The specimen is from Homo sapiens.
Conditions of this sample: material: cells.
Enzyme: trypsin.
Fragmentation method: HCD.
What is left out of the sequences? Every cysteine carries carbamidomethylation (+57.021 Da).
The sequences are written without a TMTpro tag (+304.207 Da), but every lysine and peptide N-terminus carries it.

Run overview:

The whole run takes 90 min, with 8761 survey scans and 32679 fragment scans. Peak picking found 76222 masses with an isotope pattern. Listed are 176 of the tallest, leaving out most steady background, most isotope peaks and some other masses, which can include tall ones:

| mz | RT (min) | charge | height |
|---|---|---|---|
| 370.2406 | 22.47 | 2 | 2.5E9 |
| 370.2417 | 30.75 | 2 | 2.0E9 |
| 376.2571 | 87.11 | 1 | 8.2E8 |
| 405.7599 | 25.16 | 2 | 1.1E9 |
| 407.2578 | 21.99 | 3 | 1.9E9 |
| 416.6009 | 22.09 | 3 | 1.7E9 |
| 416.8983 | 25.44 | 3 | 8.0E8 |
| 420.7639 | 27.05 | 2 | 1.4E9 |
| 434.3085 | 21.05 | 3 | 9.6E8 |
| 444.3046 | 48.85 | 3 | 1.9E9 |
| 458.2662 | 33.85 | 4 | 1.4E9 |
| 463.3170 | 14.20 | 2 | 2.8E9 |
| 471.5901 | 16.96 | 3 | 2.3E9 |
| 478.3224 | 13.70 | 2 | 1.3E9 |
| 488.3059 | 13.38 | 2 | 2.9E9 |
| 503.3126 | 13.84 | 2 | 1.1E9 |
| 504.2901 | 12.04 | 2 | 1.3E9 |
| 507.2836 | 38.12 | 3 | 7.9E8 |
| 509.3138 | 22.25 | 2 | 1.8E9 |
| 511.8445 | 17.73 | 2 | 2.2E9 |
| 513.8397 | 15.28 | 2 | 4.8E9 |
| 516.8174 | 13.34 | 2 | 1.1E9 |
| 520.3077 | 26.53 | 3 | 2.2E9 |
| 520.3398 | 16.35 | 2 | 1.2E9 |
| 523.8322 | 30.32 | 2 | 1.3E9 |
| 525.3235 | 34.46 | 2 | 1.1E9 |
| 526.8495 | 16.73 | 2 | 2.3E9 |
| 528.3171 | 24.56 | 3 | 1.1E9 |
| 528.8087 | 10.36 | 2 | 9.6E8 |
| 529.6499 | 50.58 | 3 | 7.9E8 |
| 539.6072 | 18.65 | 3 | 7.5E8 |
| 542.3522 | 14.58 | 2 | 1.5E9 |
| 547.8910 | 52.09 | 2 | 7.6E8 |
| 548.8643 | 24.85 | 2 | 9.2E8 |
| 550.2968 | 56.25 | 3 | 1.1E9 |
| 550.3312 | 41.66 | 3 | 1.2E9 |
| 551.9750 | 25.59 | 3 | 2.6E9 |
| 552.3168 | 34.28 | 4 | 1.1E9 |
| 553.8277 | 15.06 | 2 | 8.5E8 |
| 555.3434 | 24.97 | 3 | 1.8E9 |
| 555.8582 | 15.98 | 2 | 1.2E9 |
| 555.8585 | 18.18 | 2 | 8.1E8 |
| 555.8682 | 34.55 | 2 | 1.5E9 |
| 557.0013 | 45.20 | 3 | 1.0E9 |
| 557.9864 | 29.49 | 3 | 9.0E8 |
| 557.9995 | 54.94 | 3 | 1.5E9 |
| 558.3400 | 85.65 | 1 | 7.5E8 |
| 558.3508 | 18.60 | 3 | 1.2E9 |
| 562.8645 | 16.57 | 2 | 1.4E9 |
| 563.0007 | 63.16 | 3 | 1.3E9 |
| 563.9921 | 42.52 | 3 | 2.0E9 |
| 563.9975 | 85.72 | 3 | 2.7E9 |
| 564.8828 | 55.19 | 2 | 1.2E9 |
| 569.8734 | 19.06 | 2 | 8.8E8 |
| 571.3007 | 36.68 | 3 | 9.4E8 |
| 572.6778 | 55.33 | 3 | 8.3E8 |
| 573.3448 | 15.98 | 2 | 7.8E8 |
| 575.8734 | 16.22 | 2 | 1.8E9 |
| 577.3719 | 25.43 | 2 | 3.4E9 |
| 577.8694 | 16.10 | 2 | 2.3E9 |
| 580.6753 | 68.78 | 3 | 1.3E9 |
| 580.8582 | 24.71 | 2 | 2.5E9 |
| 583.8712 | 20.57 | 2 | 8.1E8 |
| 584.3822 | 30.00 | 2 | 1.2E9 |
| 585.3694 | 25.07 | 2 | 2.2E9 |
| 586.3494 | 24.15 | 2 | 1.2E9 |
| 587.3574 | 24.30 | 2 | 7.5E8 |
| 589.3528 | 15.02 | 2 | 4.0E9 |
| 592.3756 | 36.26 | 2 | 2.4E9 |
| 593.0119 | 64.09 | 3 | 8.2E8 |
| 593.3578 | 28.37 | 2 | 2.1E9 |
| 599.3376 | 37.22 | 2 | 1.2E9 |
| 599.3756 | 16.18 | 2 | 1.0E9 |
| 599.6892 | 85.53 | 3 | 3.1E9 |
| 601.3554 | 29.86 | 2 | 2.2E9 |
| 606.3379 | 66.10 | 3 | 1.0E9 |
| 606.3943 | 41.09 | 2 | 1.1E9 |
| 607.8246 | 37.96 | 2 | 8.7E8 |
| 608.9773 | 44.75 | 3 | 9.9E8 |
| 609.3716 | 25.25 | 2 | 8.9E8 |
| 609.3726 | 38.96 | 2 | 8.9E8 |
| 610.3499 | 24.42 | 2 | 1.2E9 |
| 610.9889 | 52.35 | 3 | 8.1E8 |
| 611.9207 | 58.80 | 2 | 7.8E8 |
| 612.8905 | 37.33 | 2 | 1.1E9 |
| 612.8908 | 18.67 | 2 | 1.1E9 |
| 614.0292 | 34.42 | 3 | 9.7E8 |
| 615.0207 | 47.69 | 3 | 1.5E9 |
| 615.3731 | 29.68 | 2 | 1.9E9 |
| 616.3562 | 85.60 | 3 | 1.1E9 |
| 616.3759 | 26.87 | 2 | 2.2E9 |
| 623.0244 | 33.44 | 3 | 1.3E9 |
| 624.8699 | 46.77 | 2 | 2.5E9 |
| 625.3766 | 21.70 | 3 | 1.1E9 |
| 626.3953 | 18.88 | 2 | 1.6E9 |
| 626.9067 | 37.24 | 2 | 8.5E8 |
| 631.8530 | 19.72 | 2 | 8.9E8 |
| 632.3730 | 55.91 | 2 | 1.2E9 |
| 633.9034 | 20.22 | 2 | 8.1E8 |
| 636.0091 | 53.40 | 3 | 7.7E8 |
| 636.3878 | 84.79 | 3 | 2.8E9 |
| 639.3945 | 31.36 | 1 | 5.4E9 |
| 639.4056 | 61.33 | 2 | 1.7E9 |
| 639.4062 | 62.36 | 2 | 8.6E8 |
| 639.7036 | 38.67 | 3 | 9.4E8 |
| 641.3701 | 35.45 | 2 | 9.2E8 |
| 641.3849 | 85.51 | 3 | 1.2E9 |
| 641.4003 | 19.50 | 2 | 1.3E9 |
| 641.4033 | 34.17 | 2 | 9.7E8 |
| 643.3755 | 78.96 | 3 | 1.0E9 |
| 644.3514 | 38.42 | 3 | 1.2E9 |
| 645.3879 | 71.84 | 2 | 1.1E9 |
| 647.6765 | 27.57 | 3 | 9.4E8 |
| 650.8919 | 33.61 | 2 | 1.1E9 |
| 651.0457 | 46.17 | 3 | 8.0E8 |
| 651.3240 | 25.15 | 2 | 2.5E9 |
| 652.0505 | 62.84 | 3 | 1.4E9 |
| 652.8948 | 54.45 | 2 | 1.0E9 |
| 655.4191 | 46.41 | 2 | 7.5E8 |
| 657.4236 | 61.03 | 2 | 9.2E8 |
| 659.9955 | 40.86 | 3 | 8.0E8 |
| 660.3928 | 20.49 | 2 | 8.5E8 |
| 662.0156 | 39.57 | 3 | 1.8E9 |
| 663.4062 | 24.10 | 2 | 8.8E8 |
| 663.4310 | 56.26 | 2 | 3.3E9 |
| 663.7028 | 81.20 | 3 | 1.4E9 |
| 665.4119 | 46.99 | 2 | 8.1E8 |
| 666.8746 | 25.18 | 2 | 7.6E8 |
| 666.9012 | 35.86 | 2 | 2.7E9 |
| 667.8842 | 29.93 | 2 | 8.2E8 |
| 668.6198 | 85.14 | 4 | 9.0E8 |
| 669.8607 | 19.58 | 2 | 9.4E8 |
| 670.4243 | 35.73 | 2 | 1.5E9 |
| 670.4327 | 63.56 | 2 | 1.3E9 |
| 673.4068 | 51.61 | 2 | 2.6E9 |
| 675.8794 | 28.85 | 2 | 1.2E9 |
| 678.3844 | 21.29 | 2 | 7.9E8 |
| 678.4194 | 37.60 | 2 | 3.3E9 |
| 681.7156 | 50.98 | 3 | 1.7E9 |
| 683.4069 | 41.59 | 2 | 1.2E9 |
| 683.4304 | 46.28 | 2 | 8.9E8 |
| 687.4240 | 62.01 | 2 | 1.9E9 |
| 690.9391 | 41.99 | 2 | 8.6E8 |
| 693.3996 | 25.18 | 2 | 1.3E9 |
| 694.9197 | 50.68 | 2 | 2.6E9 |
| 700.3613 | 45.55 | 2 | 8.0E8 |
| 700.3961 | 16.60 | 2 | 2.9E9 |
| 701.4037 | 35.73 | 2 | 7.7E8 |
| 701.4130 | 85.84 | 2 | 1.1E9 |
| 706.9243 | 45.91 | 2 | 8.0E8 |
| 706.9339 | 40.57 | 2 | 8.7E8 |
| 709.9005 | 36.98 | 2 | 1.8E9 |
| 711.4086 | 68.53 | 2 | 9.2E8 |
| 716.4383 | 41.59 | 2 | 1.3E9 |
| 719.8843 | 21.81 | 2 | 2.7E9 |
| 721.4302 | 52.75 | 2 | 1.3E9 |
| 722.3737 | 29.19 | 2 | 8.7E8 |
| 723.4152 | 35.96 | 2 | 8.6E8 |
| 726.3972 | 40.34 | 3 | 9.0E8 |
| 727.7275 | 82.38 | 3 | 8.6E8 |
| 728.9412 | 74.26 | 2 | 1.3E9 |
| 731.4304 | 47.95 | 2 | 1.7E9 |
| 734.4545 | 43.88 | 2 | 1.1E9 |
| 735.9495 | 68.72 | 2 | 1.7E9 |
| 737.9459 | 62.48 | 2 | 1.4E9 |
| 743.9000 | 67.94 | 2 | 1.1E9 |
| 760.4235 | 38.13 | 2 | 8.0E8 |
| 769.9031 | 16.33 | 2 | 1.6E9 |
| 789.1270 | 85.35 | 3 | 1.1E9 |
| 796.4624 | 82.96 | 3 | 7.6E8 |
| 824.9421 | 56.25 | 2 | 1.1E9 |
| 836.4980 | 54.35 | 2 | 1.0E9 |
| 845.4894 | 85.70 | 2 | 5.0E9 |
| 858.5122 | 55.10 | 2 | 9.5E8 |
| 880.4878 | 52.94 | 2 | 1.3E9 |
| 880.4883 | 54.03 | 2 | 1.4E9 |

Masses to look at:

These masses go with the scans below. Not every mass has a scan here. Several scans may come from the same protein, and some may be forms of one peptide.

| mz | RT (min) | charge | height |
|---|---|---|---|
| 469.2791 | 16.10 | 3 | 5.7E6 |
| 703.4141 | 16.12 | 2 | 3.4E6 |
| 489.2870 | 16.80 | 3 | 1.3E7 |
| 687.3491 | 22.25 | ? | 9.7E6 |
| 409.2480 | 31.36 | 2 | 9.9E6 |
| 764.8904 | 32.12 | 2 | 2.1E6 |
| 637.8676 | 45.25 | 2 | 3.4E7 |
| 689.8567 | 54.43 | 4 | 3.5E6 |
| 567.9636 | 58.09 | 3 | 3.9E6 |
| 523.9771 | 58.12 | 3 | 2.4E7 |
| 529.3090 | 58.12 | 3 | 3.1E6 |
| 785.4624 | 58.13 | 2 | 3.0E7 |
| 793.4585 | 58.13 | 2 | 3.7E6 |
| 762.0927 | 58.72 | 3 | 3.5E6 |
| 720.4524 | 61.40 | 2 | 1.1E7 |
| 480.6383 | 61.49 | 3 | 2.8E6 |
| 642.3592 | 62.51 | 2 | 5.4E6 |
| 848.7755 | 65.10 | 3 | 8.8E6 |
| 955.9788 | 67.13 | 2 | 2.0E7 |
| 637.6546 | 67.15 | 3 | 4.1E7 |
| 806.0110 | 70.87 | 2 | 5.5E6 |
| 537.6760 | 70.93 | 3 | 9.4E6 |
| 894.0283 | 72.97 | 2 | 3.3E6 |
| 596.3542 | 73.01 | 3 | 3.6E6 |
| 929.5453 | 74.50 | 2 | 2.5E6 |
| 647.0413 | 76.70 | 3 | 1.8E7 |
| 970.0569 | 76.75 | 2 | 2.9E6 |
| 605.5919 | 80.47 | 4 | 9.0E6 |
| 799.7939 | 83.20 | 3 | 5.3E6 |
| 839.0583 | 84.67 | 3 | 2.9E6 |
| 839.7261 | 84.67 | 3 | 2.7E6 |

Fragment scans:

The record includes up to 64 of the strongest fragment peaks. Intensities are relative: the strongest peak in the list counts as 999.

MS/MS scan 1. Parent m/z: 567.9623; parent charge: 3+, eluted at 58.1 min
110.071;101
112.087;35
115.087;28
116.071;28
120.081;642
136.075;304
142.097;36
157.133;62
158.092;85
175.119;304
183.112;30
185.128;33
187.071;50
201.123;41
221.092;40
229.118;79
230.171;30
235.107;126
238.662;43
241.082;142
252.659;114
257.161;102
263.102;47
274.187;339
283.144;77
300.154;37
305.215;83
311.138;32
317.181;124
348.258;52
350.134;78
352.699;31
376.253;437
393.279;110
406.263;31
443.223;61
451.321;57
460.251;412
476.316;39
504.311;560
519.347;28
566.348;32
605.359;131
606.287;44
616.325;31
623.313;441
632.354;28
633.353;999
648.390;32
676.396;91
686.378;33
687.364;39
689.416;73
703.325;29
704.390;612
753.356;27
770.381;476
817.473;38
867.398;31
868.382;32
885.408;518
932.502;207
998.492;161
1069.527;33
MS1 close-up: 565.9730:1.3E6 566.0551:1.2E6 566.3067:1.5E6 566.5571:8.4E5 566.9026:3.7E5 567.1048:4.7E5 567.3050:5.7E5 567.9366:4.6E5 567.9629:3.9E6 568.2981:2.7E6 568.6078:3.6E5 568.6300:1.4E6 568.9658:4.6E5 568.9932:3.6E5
Possible identities:
- AQEALDFYGEVR (99%)
From: Phosphatidylinositol 3,4,5-trisphosphate 3-phosphatase and dual-specificity protein phosphatase PTEN (PTEN, P60484)
Ion assignments:
  633.353 b3
  120.081 immonium F
  704.390 b4
  504.311 b2
  885.408 y7
  770.381 y6
  623.313 y5
  376.253 b1
  460.251 y4
  274.187 y2
  175.119 y1
  136.075 immonium Y
  932.502 b6
  998.492 y8
  605.359 a3
  235.107 int DF-CO
  257.161 y2-NH3
  676.396 a4
  158.092 y1-NH3
  305.215 cleaved tag
  229.118 int LD
  350.134 int YGE
  283.144 int FY-CO
  157.133 int AL-CO
  443.223 y4-NH3
  348.258 a1
  187.071 int GE
  263.102 int DF
  606.287 y5-NH3
  201.123 int LD-CO
  221.092 int YG
  687.364 b4-NH3
  476.316 a2
  817.473 b5
  300.154 int ALD
  112.087 immonium R-NH3
  1069.527 y9
  185.128 int AL
  686.378 b4-H2O
  868.382 y7-NH3
  311.138 int FY
  867.398 y7-H2O
  616.325 b3-NH3
  753.356 y6-NH3

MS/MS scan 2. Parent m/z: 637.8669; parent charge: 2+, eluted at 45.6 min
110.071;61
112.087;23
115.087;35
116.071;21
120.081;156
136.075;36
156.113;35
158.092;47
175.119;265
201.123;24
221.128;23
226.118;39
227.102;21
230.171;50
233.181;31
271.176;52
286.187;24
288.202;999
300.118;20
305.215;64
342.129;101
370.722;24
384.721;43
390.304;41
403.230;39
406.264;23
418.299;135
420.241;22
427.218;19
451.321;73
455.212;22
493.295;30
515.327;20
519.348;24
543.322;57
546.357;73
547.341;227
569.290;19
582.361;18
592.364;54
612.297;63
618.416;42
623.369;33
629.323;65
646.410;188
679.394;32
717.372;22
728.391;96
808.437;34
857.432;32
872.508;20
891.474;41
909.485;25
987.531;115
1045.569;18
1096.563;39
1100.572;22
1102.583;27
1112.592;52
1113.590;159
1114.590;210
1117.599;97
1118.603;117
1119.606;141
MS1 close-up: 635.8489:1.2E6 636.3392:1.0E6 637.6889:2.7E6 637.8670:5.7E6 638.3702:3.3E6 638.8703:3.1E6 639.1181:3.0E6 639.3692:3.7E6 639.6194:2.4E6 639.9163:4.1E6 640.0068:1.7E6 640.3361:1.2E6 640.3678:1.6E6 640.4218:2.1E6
Possible identities:
- LEVPEDIR (99%)
From: Anaphase-promoting complex subunit 2 (ANAPC2, Q9UJX6)
Ion assignments:
  288.202 y2
  175.119 y1
  547.341 b2
  646.410 b3
  418.299 b1
  987.531 b6
  342.129 int PED
  728.391 y6
  629.323 y5
  305.215 cleaved tag
  612.297 y5-NH3
  271.176 y2-NH3
  158.092 y1-NH3
  618.416 a3
  390.304 a1
  403.230 y3
  857.432 y7
  519.348 a2
  112.087 immonium R-NH3
  455.212 int EVPE
  227.102 int PE
  872.508 b5

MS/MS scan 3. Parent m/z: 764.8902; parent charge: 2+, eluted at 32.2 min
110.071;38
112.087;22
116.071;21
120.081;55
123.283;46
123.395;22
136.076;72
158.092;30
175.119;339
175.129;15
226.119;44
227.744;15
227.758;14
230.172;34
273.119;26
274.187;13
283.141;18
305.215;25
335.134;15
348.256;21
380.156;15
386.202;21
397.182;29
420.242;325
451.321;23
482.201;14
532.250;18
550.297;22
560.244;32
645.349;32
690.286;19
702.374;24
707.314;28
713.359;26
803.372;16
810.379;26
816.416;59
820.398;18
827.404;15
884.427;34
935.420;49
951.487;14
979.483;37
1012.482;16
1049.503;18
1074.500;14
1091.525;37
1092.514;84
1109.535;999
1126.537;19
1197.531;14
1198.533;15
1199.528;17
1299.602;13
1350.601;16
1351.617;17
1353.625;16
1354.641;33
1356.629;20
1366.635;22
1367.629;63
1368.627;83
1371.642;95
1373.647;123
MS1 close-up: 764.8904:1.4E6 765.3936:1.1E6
Possible identities:
- DPQGNYFIDR (99%)
From: BTB/POZ domain-containing protein KCTD6 (KCTD6, Q8NC69)
Ion assignments:
  1109.535 y9
  175.119 y1
  420.242 b1
  1092.514 y9-NH3
  136.076 immonium Y
  816.416 b5
  120.081 immonium F
  226.119 int PQ
  1091.525 y9-H2O
  979.483 b6
  884.427 y7
  1354.641 b9
  560.244 int PQGNY
  645.349 b3
  158.092 y1-NH3
  397.182 int PQGN
  707.314 int PQGNYF
  273.119 y2-NH3
  713.359 y5
  810.379 y6-NH3
  305.215 cleaved tag
  702.374 b4
  112.087 immonium R-NH3
  550.297 y4
  386.202 y3-NH3
  1126.537 b7
  283.141 int PQG
  1012.482 y8
  827.404 y6
  335.134 int GNY
  482.201 int GNYF
  951.487 a6

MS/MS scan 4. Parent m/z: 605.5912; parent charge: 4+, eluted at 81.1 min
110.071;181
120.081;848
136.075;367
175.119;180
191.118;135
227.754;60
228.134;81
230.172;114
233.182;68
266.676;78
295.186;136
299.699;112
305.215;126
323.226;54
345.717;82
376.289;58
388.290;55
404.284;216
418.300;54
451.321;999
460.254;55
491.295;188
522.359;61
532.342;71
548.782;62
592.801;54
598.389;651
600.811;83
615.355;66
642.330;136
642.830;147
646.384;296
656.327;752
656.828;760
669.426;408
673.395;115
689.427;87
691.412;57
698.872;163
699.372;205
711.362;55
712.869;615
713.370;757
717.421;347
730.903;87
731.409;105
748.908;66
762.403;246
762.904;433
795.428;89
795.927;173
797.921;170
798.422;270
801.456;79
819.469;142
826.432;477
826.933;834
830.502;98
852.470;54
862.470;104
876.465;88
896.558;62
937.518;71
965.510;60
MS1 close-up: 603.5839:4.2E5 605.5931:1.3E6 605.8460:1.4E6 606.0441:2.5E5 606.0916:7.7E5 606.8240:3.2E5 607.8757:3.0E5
Possible identities:
- VQGGALEDSQLVAGVAFK and a sodium ion in place of a proton (+21.982 Da), position not fixed by the fragments (90%)
From: T-complex protein 1 subunit eta (CCT7, Q99832)
Ion assignments:
  451.321 y1
  120.081 immonium F
  598.389 y2
  669.426 y3
  717.421 b5
  646.384 b4
  404.284 b1
  305.215 cleaved tag
  299.699 y2^2
  731.409 y11^2 M+1
  830.502 b6
  795.428 y12^2
  730.903 y11^2
  689.427 a5
  228.134 int VAG
  532.342 b2
  896.558 y6
  376.289 a1

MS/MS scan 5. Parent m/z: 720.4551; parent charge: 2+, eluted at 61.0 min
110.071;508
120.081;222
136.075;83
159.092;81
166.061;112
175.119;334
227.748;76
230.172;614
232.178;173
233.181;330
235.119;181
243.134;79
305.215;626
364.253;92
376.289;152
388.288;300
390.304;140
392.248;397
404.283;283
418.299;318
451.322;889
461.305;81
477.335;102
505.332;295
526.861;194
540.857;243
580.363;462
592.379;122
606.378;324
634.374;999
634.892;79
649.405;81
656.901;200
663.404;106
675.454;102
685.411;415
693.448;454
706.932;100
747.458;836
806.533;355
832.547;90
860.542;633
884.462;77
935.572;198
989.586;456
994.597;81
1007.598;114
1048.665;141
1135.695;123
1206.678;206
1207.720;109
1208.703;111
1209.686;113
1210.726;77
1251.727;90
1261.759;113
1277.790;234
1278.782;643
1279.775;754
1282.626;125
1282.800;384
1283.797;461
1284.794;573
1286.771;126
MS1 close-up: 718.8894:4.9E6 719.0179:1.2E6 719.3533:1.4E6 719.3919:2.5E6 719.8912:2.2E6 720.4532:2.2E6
Possible identities:
- SLELLEK (98%)
From: Anaphase-promoting complex subunit 2 (ANAPC2, Q9UJX6)
Ion assignments:
  634.374 b3
  451.322 y1
  747.458 b4
  860.542 b5
  305.215 cleaved tag
  580.363 y2
  989.586 b6
  693.448 y3
  392.248 b1
  806.533 y4
  606.378 a3
  505.332 b2
  935.572 y5
  1048.665 y6
  477.335 a2
  364.253 a1
  832.547 a5

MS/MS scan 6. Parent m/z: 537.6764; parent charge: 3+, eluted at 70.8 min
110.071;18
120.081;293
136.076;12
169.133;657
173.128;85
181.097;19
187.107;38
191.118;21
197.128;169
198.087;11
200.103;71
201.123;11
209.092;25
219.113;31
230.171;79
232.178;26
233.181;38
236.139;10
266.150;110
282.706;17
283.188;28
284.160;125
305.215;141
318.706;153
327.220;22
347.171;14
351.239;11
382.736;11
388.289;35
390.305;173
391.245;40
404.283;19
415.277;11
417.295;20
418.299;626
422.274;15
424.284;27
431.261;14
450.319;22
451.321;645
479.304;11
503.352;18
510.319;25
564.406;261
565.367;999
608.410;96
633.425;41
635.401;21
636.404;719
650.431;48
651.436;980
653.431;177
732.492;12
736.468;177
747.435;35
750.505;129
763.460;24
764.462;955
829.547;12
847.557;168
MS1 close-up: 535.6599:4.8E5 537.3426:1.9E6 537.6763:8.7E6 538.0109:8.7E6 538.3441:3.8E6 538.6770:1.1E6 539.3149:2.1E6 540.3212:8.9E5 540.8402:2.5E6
Possible identities:
- IFAQPVSLK (99%)
From: Isoform 2 of Bromodomain-containing protein 1 (BRD1, O95696-2) (or a close relative)
Ion assignments:
  565.367 b2
  651.436 y3
  764.462 b4
  636.404 b3
  169.133 int PV-CO
  451.321 y1
  418.299 b1
  120.081 immonium F
  564.406 y2
  736.468 a4
  390.305 a1
  197.128 int PV
  847.557 y5
  305.215 cleaved tag
  750.505 y4
  284.160 int PVS
  266.150 int PVS-H2O
  608.410 a3
  173.128 int SL-CO
  200.103 int AQ
  633.425 y3-H2O
  187.107 int VS
  747.435 b4-NH3
  219.113 int FA
  424.284 y5^2
  191.118 int FA-CO
  282.706 y2^2
  347.171 int FAQ
  732.492 y4-H2O
  829.547 y5-H2O
  479.304 y6-H2O^2
  415.277 y5-H2O^2
  201.123 int SL

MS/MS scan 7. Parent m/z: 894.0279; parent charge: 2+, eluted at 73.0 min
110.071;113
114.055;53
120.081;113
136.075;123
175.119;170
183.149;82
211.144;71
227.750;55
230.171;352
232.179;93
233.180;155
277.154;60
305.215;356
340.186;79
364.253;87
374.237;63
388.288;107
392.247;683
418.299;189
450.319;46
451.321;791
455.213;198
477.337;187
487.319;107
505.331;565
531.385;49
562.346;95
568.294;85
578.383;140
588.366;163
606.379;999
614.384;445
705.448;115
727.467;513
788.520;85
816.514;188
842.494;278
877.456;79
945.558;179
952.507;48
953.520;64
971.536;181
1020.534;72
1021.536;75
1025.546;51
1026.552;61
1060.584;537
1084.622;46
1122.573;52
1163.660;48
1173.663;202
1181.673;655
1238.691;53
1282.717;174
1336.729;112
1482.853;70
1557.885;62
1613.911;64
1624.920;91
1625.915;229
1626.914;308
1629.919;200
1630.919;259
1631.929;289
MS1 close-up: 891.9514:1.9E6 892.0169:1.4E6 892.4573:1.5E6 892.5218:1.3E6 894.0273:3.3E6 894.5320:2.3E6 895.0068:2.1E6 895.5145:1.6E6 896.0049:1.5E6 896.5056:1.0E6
Possible identities:
- SITPLEDLYK (99%)
From: Rab GDP dissociation inhibitor beta (GDI2, P50395)
Ion assignments:
  606.379 b3
  451.321 y1
  392.247 b1
  1181.673 y7
  505.331 b2
  1060.584 b7
  727.467 y3
  614.384 y2
  305.215 cleaved tag
  842.494 y4
  1173.663 b8
  455.213 int PLED
  816.514 b5
  477.337 a2
  971.536 y5
  945.558 b6
  1282.717 y8
  588.366 b3-H2O
  578.383 a3
  136.075 immonium Y
  1336.729 b9
  487.319 b2-H2O
  364.253 a1
  568.294 int PLEDL
  788.520 a5
  183.149 int PL-CO
  340.186 int PLE
  211.144 int PL
  953.520 y5-H2O
  277.154 int LY
  1163.660 y7-H2O
  1084.622 y6

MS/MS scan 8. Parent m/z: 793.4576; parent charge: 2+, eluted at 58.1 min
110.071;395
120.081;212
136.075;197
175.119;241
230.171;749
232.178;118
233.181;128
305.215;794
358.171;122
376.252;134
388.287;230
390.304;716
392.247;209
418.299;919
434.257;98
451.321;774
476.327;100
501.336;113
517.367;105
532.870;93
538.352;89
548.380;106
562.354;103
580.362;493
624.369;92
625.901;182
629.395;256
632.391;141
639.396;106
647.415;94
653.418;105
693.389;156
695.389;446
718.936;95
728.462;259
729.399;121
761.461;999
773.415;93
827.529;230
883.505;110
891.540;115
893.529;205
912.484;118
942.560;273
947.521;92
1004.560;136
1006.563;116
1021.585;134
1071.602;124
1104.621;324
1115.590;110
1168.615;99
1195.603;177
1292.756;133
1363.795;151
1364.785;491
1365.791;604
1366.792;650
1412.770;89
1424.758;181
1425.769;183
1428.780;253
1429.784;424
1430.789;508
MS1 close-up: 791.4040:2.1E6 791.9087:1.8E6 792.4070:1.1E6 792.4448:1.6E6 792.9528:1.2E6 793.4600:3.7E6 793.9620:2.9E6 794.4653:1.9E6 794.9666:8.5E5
Possible identities:
- IM[Oxidation]QVVDEK (99%)
From: Acid ceramidase (ASAH1, Q13510)
Ion assignments:
  761.461 prec-CH4SO^2
  418.299 b1
  305.215 cleaved tag
  451.321 y1
  390.304 a1
  580.362 y2
  695.389 y3
  1104.621 y7-CH4SO
  942.560 b6-CH4SO
  728.462 b4-CH4SO
  629.395 b3-CH4SO
  827.529 b5-CH4SO
  893.529 y5
  693.389 b3
  1004.560 y6-NH3
  1021.585 y6
  1071.602 b7-CH4SO
  1006.563 b6
  891.540 b5
  501.336 b2-CH4SO
  562.354 y2-H2O
  1168.615 y7

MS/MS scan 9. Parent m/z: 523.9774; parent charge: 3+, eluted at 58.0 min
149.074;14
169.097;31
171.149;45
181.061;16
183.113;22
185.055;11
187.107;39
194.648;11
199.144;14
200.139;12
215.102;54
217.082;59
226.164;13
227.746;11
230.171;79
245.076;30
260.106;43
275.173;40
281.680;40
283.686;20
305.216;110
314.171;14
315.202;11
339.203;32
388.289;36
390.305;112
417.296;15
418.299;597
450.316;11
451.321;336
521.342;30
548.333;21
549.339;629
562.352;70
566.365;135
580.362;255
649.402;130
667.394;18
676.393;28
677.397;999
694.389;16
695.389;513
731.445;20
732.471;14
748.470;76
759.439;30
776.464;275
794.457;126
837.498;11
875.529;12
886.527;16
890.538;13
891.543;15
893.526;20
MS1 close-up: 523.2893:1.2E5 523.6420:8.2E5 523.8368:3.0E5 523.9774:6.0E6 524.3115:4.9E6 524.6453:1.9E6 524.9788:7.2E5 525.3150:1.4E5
Compared with scan 8, the neutral mass is about 15.99 Da lighter. Recurring here: scan 8's b1, y1, y2, y3 and y5. Shifted by that mass: scan 8's b3 to 677.397, b5 to 875.529.
Possible identities:
- IMQVVDEK (99%)
From: Acid ceramidase (ASAH1, Q13510)
Ion assignments:
  677.397 b3
  549.339 b2
  418.299 b1
  695.389 y3
  451.321 y1
  776.464 b4
  580.362 y2
  649.402 a3
  794.457 y4
  390.305 a1
  305.216 cleaved tag
  748.470 a4
  562.352 y2-H2O
  217.082 int DE-CO
  215.102 int VD
  171.149 int VV-CO
  260.106 int MQ
  281.680 y2-H2O^2
  187.107 int VD-CO
  759.439 b4-NH3
  521.342 a2
  245.076 int DE
  893.526 y5
  199.144 int VV
  314.171 int VVD
  226.164 y1^2
  875.529 b5

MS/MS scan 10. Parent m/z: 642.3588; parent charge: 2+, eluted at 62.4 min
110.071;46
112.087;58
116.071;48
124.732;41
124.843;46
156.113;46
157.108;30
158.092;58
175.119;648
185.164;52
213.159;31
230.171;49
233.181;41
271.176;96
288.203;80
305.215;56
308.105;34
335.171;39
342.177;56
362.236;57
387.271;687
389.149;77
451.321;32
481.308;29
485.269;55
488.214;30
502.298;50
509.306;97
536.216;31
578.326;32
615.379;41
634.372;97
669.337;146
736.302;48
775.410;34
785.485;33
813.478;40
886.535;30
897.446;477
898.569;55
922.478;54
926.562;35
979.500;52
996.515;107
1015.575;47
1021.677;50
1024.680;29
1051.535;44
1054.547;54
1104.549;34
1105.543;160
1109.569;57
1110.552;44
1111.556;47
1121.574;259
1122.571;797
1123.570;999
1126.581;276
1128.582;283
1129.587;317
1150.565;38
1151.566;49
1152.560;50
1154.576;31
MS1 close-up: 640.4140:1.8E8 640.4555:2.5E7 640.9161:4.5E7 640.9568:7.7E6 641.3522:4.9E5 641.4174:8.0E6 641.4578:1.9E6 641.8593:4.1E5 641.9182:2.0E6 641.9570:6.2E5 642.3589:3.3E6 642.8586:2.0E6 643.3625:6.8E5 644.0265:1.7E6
Possible identities:
- GFCLDVIR (99%)
From: Breast cancer metastasis-suppressor 1 (BRMS1, Q9HCU9)
Ion assignments:
  387.271 y3
  175.119 y1
  897.446 b5
  669.337 b3
  996.515 b6
  509.306 b2
  271.176 y2-NH3
  288.203 y2
  389.149 int CLD
  158.092 y1-NH3
  112.087 immonium R-NH3
  362.236 b1
  305.215 cleaved tag
  485.269 y4-NH3
  922.478 y7
  502.298 y4
  615.379 y5
  775.410 y6
  536.216 int FCLD
  157.108 y1-H2O
  488.214 int CLDV
  481.308 a2

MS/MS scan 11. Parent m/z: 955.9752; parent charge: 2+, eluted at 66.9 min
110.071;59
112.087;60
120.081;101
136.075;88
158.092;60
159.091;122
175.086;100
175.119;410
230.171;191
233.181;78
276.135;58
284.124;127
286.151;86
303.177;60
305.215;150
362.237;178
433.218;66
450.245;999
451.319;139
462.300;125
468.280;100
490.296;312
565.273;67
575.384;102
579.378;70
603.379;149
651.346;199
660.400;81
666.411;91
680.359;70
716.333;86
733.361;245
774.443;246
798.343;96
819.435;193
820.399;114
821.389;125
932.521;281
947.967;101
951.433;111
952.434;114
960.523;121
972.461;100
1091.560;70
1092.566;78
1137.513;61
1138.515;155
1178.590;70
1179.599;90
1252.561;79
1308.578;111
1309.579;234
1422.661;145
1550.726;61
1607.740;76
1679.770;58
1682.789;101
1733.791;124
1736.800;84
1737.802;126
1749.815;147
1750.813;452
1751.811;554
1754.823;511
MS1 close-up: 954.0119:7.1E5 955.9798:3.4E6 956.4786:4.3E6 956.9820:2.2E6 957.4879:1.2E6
Possible identities:
- GQLGNWMSPADFQR (99%)
From: Phosphoenolpyruvate carboxykinase [GTP], mitochondrial (PCK2, Q16822)
Ion assignments:
  450.245 y3
  175.119 y1
  490.296 b2
  932.521 a6
  774.443 b5
  733.361 y6
  362.237 b1
  305.215 cleaved tag
  603.379 b3
  284.124 int PAD
  462.300 a2
  159.091 immonium W
  960.523 b6
  820.399 y7
  952.434 y8 M+1
  1308.578 y11
  951.433 y8
  575.384 a3
  120.081 immonium F
  1179.599 b8 M+1
  716.333 y6-NH3
  286.151 y2-NH3
  660.400 b4
  1092.566 b7 M+1
  1178.590 b8
  1091.560 b7
  565.273 y4
  433.218 y3-NH3
  1137.513 y9
  158.092 y1-NH3
  303.177 y2
  112.087 immonium R-NH3
  276.135 int FQ

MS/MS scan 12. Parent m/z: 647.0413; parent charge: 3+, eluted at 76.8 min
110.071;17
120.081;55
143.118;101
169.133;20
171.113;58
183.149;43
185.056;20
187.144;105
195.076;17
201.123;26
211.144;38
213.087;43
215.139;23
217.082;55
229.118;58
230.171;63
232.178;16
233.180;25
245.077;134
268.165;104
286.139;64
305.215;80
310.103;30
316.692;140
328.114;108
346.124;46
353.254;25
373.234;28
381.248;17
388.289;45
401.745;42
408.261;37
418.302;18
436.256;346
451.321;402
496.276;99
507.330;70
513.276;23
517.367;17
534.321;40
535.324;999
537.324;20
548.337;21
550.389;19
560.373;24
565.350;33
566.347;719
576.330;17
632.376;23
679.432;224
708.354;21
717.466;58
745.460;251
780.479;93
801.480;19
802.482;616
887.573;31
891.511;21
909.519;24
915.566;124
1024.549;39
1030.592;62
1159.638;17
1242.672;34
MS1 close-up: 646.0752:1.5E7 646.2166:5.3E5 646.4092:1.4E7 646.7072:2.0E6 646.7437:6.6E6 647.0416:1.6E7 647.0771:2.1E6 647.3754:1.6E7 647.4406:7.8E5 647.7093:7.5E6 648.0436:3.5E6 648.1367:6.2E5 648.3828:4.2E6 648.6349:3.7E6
Possible identities:
- MVPLGIDETIDK (99%)
From: Isoform 2 of Bromodomain-containing protein 1 (BRD1, O95696-2) (or a close relative)
Ion assignments:
  535.324 b2
  566.347 y2
  802.482 b5
  451.321 y1
  436.256 b1
  745.460 b4
  679.432 y3
  245.077 int DE
  915.566 b6
  328.114 int DET-H2O
  187.144 int TI-CO
  268.165 int PLG
  143.118 int LG-CO
  496.276 int PLGID
  780.479 y4
  305.215 cleaved tag
  507.330 a2
  286.139 int GID
  1030.592 b7
  171.113 int LG
  229.118 int ID
  717.466 a4
  217.082 int DE-CO
  346.124 int DET
  183.149 int PL-CO
  1024.549 y6
  211.144 int PL
  408.261 a1
  1242.672 b9-H2O
  887.573 a6
  201.123 int ID-CO
  909.519 y5
  632.376 b3
  215.139 int TI
  891.511 y5-H2O
  548.337 y2-H2O
  381.248 int PLGI
  1159.638 b8

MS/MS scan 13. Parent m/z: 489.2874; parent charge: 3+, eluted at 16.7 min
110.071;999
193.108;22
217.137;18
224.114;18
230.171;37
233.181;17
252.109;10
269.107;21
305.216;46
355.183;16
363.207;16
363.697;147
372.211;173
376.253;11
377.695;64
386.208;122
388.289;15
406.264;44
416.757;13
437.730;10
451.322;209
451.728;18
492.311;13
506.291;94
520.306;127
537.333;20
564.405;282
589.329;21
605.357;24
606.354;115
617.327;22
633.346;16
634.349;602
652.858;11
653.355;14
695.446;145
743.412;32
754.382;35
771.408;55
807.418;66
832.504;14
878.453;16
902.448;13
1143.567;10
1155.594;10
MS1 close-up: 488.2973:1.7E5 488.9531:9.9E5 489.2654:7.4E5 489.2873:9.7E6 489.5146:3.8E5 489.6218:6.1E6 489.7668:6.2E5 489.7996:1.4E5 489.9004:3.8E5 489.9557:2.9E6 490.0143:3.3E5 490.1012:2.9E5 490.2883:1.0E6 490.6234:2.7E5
Possible identities:
- TNNHMLK (99%)
From: Serine/threonine-protein kinase PRP4 homolog (PRP4K, Q13523)
Ion assignments:
  110.071 immonium H
  634.349 b3
  564.405 y2
  451.322 y1
  695.446 y3
  520.306 b2
  386.208 b4^2
  606.354 a3
  377.695 b4-NH3^2
  771.408 b4
  305.216 cleaved tag
  406.264 b1
  754.382 b4-NH3
  743.412 a4
  617.327 b3-NH3
  269.107 int HM
  451.728 b5^2
  224.114 int NH-CO
  832.504 y4
  902.448 b5
  416.757 y4^2
  492.311 a2
  252.109 int NH

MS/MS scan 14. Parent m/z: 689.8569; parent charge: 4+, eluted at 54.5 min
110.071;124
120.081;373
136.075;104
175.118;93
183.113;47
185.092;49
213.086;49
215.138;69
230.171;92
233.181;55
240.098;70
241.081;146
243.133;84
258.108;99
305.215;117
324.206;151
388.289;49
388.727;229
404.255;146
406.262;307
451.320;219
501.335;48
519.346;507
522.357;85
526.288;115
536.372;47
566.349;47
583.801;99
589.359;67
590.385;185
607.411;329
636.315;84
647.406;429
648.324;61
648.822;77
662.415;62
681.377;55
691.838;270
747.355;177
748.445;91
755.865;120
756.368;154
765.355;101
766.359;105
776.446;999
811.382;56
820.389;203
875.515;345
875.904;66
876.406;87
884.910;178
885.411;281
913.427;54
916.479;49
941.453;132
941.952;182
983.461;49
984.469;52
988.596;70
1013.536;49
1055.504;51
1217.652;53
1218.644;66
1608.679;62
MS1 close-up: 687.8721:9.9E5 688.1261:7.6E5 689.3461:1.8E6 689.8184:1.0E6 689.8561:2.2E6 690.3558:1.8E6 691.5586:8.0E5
Possible identities:
- TIQEVLEEQSEDEDREAK (99%)
From: DNA ligase 1 (LIG1, P18858)
Ion assignments:
  776.446 b4
  519.346 b2
  647.406 b3
  875.515 b5
  406.262 b1
  885.411 y12^2 M+1
  691.838 y9^2
  451.320 y1
  820.389 y11^2
  941.952 y13^2 M+1
  884.910 y12^2
  747.355 y10-NH3^2
  756.368 y10^2 M+1
  404.255 y4^2
  941.453 y13^2
  755.865 y10^2
  305.215 cleaved tag
  526.288 y6^2
  258.108 int QE
  583.801 y7^2
  876.406 y12-H2O^2 M+1
  522.357 y2
  243.133 int LE
  648.822 y8^2 M+1
  240.098 int QE-H2O
  988.596 b6
  215.138 int LE-CO
  875.904 y12-H2O^2
  648.324 y8^2
  811.382 y11-H2O^2
  1055.504 y15^2
  501.335 b2-H2O

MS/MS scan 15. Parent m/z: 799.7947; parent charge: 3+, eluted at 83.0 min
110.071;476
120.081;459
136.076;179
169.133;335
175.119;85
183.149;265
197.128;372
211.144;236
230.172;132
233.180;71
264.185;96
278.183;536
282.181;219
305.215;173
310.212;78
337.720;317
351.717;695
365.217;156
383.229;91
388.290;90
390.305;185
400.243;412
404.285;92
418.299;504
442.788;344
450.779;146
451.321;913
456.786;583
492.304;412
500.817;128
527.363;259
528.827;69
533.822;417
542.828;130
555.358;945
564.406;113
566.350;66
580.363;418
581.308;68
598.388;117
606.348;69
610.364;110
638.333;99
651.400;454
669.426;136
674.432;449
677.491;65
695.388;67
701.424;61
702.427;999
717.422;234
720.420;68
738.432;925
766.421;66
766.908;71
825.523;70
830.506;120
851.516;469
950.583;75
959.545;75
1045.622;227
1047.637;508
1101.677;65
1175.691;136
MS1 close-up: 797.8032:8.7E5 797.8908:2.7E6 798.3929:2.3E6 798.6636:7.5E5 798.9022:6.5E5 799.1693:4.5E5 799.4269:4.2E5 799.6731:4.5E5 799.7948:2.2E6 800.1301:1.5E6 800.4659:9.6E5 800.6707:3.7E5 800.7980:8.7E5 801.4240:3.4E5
Against scan 4, the neutral mass is about 21.97 Da lighter. Recurring here: scan 4's b1, b5, b6, y1, y2 and y3.
Possible identities:
- VQGGALEDSQLVAGVAFK (90%)
From: T-complex protein 1 subunit eta (CCT7, Q99832)
Ion assignments:
  451.321 y1
  120.081 immonium F
  717.422 b5
  305.215 cleaved tag
  669.426 y3
  830.506 b6
  598.388 y2
  404.285 b1
  959.545 b7
  825.523 y5

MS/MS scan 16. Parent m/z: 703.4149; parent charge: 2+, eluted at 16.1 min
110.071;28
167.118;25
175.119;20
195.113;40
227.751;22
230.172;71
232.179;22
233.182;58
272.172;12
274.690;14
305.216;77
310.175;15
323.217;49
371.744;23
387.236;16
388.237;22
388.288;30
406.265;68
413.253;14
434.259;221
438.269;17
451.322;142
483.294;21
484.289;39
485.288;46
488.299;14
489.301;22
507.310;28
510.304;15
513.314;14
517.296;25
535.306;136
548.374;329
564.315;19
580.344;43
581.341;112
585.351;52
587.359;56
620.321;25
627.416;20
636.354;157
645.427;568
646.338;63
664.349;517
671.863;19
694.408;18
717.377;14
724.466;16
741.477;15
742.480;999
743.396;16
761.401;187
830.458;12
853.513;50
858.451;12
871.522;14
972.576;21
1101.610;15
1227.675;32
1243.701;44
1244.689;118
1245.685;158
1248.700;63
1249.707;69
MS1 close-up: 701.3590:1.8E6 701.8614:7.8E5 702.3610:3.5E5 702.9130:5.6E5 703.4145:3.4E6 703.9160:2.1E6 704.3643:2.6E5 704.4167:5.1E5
Possible identities:
- ETEPPPK (99%)
From: DNA ligase 1 (LIG1, P18858)
Ion assignments:
  742.480 y4
  645.427 y3
  664.349 b3
  548.374 y2
  434.259 b1
  761.401 b4
  636.354 a3
  451.322 y1
  535.306 b2
  305.216 cleaved tag
  406.265 a1
  646.338 b3-H2O
  853.513 y5-H2O
  195.113 int PP
  507.310 a2
  167.118 int PP-CO
  517.296 b2-H2O
  371.744 y4^2
  972.576 y6
  627.416 y3-H2O
  694.408 prec-H2O^2
  724.466 y4-H2O
  743.396 b4-H2O
  871.522 y5
  858.451 b5
  830.458 a5

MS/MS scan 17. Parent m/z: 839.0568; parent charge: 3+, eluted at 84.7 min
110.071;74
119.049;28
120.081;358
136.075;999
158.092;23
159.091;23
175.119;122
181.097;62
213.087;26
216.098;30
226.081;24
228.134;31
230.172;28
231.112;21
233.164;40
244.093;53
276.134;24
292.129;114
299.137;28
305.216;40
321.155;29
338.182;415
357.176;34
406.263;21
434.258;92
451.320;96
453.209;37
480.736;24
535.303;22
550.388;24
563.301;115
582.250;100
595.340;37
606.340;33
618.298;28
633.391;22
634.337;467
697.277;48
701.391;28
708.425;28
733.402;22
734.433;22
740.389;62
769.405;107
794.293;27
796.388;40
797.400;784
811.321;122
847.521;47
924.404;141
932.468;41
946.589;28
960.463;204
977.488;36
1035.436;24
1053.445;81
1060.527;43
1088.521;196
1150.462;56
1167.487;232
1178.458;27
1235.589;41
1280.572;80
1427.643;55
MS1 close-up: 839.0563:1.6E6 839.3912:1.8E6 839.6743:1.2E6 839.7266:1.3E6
Possible identities:
- EEAYYQFINELNDEDYR (99%)
From: E3 ubiquitin-protein ligase RNF6 (RNF6, Q9Y252)
Ion assignments:
  136.075 immonium Y
  797.400 b4
  634.337 b3
  338.182 y2
  120.081 immonium F
  1167.487 y9
  960.463 b5
  1088.521 b6
  924.404 y7
  175.119 y1
  811.321 y6
  563.301 b2
  292.129 int YQ
  769.405 a4
  582.250 y4
  434.258 b1
  1053.445 y8
  1280.572 y10
  1150.462 y9-NH3
  1427.643 y11
  244.093 int NE
  697.277 y5
  1060.527 a6
  932.468 a5
  1235.589 b7
  305.216 cleaved tag
  453.209 y3
  357.176 int INE
  606.340 a3
  228.134 int IN
  216.098 int NE-CO
  321.155 y2-NH3
  794.293 y6-NH3
  1035.436 y8-H2O
  226.081 int NE-H2O
  276.134 int QF
  158.092 y1-NH3
  535.303 a2
  406.263 a1

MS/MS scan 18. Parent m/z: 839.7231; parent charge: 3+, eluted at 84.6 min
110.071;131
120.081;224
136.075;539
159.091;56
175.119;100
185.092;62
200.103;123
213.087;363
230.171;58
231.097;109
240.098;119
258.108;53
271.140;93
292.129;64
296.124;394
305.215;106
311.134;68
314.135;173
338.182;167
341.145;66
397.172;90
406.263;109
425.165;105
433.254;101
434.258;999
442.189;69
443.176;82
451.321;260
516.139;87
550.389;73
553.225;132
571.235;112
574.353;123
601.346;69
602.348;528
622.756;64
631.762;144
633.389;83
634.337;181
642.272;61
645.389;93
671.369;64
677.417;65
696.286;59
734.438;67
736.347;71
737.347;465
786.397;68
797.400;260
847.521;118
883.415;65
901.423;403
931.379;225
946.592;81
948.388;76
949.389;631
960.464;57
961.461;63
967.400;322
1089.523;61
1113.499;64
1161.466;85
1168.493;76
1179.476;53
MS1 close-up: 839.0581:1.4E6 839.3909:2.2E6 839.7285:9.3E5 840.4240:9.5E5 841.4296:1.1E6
Possible identities:
- EEAYYQFIN[Deamidated]ELNDEDYR with an M+1 precursor (15%)
- EEAYYQFINELN[Deamidated]DEDYR with an M+1 precursor (10%)
- EEAYYQ[Deamidated]FINELNDEDYR with an M+1 precursor (5%)
From: E3 ubiquitin-protein ligase RNF6 (RNF6, Q9Y252), if the peptide is right
Ion assignments (best match):
  434.258 b1
  136.075 immonium Y
  797.400 b4
  120.081 immonium F
  634.337 b3
  338.182 y2
  406.263 a1
  305.215 cleaved tag
  175.119 y1
  961.461 b5 M+1
  960.464 b5

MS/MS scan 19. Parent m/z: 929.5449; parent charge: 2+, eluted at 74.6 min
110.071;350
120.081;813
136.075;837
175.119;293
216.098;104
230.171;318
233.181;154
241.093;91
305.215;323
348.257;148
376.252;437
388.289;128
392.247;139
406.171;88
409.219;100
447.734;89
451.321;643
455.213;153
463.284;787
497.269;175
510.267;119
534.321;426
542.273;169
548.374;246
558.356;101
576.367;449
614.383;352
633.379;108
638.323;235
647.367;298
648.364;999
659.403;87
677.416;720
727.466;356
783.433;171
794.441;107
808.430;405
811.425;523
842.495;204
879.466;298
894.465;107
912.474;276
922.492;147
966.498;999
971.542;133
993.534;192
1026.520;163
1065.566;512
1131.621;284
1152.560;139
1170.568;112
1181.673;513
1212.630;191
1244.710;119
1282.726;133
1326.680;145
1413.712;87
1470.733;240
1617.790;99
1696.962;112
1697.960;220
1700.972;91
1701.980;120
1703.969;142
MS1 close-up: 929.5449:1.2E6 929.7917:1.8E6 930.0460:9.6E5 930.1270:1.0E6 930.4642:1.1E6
Against scan 7, this peptide measures about 71.03 Da heavier. Shared peaks include that scan's y1, y2, y3, y4, y5, y7 and y8. Moved by the same mass: that scan's b1 to 463.284 (b2 here), b2 to 576.367 (b3 here), b3 to 677.416 (b4 here), b7 to 1131.621 (b8 here), b8 to 1244.710 (b9 here).
Possible identities:
- ASITPLEDLYK (99%)
From: Rab GDP dissociation inhibitor beta (GDI2, P50395)
Ion assignments:
  136.075 immonium Y
  463.284 b2
  677.416 b4
  451.321 y1
  1181.673 y7
  576.367 b3
  376.252 b1
  727.466 y3
  614.383 y2
  305.215 cleaved tag
  1131.621 b8
  548.374 a3
  842.495 y4
  455.213 int PLED
  348.257 a1
  971.542 y5
  1282.726 y8
  1244.710 b9
  558.356 b3-H2O
  659.403 b4-H2O

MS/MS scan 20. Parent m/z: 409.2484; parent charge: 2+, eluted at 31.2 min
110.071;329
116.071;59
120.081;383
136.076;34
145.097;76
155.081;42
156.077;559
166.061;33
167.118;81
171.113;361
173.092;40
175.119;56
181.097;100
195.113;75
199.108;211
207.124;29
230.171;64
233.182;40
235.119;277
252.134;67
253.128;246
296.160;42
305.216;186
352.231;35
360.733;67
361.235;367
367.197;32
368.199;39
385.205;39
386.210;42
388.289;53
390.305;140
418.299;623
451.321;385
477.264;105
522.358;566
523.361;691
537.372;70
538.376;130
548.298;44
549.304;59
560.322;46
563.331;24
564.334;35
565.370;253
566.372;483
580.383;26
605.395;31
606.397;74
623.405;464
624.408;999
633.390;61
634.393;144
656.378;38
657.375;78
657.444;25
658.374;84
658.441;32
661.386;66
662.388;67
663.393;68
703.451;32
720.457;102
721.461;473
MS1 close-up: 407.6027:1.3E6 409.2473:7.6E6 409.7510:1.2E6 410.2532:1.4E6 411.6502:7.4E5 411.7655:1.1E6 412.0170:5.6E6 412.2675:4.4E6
Possible identities: no confident match

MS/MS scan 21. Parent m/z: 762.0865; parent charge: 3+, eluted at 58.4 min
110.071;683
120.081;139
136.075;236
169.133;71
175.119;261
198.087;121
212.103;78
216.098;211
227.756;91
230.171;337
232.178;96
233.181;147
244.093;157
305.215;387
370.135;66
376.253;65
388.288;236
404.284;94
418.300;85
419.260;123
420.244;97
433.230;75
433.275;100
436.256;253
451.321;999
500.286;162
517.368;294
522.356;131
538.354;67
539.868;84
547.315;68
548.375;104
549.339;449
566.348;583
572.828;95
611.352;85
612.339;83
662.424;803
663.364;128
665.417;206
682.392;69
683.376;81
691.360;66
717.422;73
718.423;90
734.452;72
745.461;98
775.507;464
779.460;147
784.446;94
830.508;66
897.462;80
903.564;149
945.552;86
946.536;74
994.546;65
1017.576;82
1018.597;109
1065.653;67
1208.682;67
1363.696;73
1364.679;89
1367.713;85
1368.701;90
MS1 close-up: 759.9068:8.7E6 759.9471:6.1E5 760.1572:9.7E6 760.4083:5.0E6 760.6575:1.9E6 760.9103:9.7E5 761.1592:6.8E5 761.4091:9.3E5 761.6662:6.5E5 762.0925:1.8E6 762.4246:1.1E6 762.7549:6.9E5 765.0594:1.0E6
Possible identities:
- MILIQDGSQNTNVDK (99%)
From: Far upstream element-binding protein 2 (KHSRP, Q92945)
Ion assignments:
  451.321 y1
  662.424 b3
  566.348 y2
  775.507 b4
  549.339 b2
  305.215 cleaved tag
  436.256 b1
  216.098 int SQ
  665.417 y3
  244.093 int QD
  903.564 b5
  779.460 y4
  198.087 int SQ-H2O
  1018.597 b6
  994.546 y6

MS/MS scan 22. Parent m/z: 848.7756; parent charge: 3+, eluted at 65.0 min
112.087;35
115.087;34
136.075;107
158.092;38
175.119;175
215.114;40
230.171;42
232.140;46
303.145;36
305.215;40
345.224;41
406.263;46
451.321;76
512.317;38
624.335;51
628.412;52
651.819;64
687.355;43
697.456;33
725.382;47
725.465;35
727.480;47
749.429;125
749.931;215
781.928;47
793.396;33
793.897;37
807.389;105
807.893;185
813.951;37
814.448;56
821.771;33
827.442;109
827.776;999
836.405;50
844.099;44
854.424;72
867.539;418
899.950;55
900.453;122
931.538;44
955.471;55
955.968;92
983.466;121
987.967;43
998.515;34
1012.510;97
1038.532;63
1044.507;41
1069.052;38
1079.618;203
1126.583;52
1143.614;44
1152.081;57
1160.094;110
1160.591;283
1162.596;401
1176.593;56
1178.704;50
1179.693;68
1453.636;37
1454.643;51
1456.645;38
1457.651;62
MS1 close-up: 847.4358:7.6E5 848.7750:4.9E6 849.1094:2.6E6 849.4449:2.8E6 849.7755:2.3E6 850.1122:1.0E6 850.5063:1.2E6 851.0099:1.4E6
Possible identities:
- TSMTEEYRVPDGM[Oxidation]VGLIIGR (99%)
From: Far upstream element-binding protein 2 (KHSRP, Q92945)
Ion assignments:
  867.539 y9-CH4SO
  1079.618 y11-CH4SO
  807.893 b11^2 M+1
  175.119 y1
  983.466 b6
  827.442 prec-CH4SO^3
  136.075 immonium Y
  807.389 b11^2
  854.424 b5
  651.819 b8^2
  1176.593 b19-H2O^2
  955.471 a6
  628.412 y6
  1126.583 y11-NH3
  624.335 b3
  836.405 b5-H2O
  725.382 b4
  727.480 y7
  232.140 y2
  406.263 b1
  1143.614 y11
  931.538 y9
  345.224 y3
  215.114 y2-NH3
  305.215 cleaved tag
  158.092 y1-NH3
  112.087 immonium R-NH3

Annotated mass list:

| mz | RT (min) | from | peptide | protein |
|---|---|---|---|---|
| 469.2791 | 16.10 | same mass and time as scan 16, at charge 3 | ETEPPPK | LIG1 |
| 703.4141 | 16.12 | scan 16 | ETEPPPK | LIG1 |
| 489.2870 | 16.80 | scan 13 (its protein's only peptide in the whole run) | TNNHMLK | PRP4K (rests on one peptide) |
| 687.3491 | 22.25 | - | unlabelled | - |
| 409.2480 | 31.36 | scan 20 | unlabelled | - |
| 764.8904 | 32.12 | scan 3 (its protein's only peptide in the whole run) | DPQGNYFIDR | KCTD6 (rests on one peptide) |
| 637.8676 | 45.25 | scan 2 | LEVPEDIR | ANAPC2 |
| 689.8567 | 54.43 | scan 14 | TIQEVLEEQSEDEDREAK | LIG1 |
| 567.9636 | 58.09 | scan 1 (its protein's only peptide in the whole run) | AQEALDFYGEVR | PTEN (rests on one peptide) |
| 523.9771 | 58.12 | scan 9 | IMQVVDEK | ASAH1 |
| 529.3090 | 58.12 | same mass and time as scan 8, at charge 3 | IM[Oxidation]QVVDEK | ASAH1 |
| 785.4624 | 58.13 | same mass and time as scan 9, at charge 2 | IMQVVDEK | ASAH1 |
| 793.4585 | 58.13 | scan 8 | IM[Oxidation]QVVDEK | ASAH1 |
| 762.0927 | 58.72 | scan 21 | MILIQDGSQNTNVDK | KHSRP |
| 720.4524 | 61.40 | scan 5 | SLELLEK | ANAPC2 |
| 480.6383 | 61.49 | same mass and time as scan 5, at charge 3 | SLELLEK | ANAPC2 |
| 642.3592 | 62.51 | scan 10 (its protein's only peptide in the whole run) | GFCLDVIR | BRMS1 (rests on one peptide) |
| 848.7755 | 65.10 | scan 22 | TSMTEEYRVPDGM[Oxidation]VGLIIGR | KHSRP |
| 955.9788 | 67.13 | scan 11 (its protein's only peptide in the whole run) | GQLGNWMSPADFQR | PCK2 (rests on one peptide) |
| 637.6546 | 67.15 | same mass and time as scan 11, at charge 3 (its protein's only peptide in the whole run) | GQLGNWMSPADFQR | PCK2 (rests on one peptide) |
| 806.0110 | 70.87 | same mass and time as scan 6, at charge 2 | IFAQPVSLK | BRD1 (or a close relative) |
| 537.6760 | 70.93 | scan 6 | IFAQPVSLK | BRD1 (or a close relative) |
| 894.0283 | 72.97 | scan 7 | SITPLEDLYK | GDI2 |
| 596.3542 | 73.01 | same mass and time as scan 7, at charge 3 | SITPLEDLYK | GDI2 |
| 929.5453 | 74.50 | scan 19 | ASITPLEDLYK | GDI2 |
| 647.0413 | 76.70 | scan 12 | MVPLGIDETIDK | BRD1 (or a close relative) |
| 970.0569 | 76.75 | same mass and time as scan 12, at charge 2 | MVPLGIDETIDK | BRD1 (or a close relative) |
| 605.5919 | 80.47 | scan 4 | VQGGALEDSQLVAGVAFK plus a sodium ion in place of a proton (+21.982 Da), site not determined | CCT7 |
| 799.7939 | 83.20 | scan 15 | VQGGALEDSQLVAGVAFK | CCT7 |
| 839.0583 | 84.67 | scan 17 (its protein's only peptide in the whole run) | EEAYYQFINELNDEDYR | RNF6 (rests on one peptide) |
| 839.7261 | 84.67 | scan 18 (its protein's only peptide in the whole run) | EEAYYQFIN[Deamidated]ELNDEDYR with an M+1 precursor (only a guess) | RNF6, if the peptide is right (rests on one peptide) |

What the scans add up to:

- Scans 2 and 5: 2 peptides of Anaphase-promoting complex subunit 2 (ANAPC2, Q9UJX6). These scans cover residues 128-134 and 609-616 of its 822 residues.
- Scans 6 and 12: 2 peptides of Isoform 2 of Bromodomain-containing protein 1 (BRD1, O95696-2). These scans cover residues 586-594 and 1137-1148 of its 1189 residues. Each could also come from a close relative.
- Scans 7 and 19: 2 peptides of Rab GDP dissociation inhibitor beta (GDI2, P50395). These scans cover residues 44-54 of its 445 residues.
- Scans 14 and 16: 2 peptides of DNA ligase 1 (LIG1, P18858). These scans cover residues 30-36 and 132-149 of its 919 residues.
- Scans 21 and 22: 2 peptides of Far upstream element-binding protein 2 (KHSRP, Q92945). These scans cover residues 143-162 and 267-281 of its 711 residues.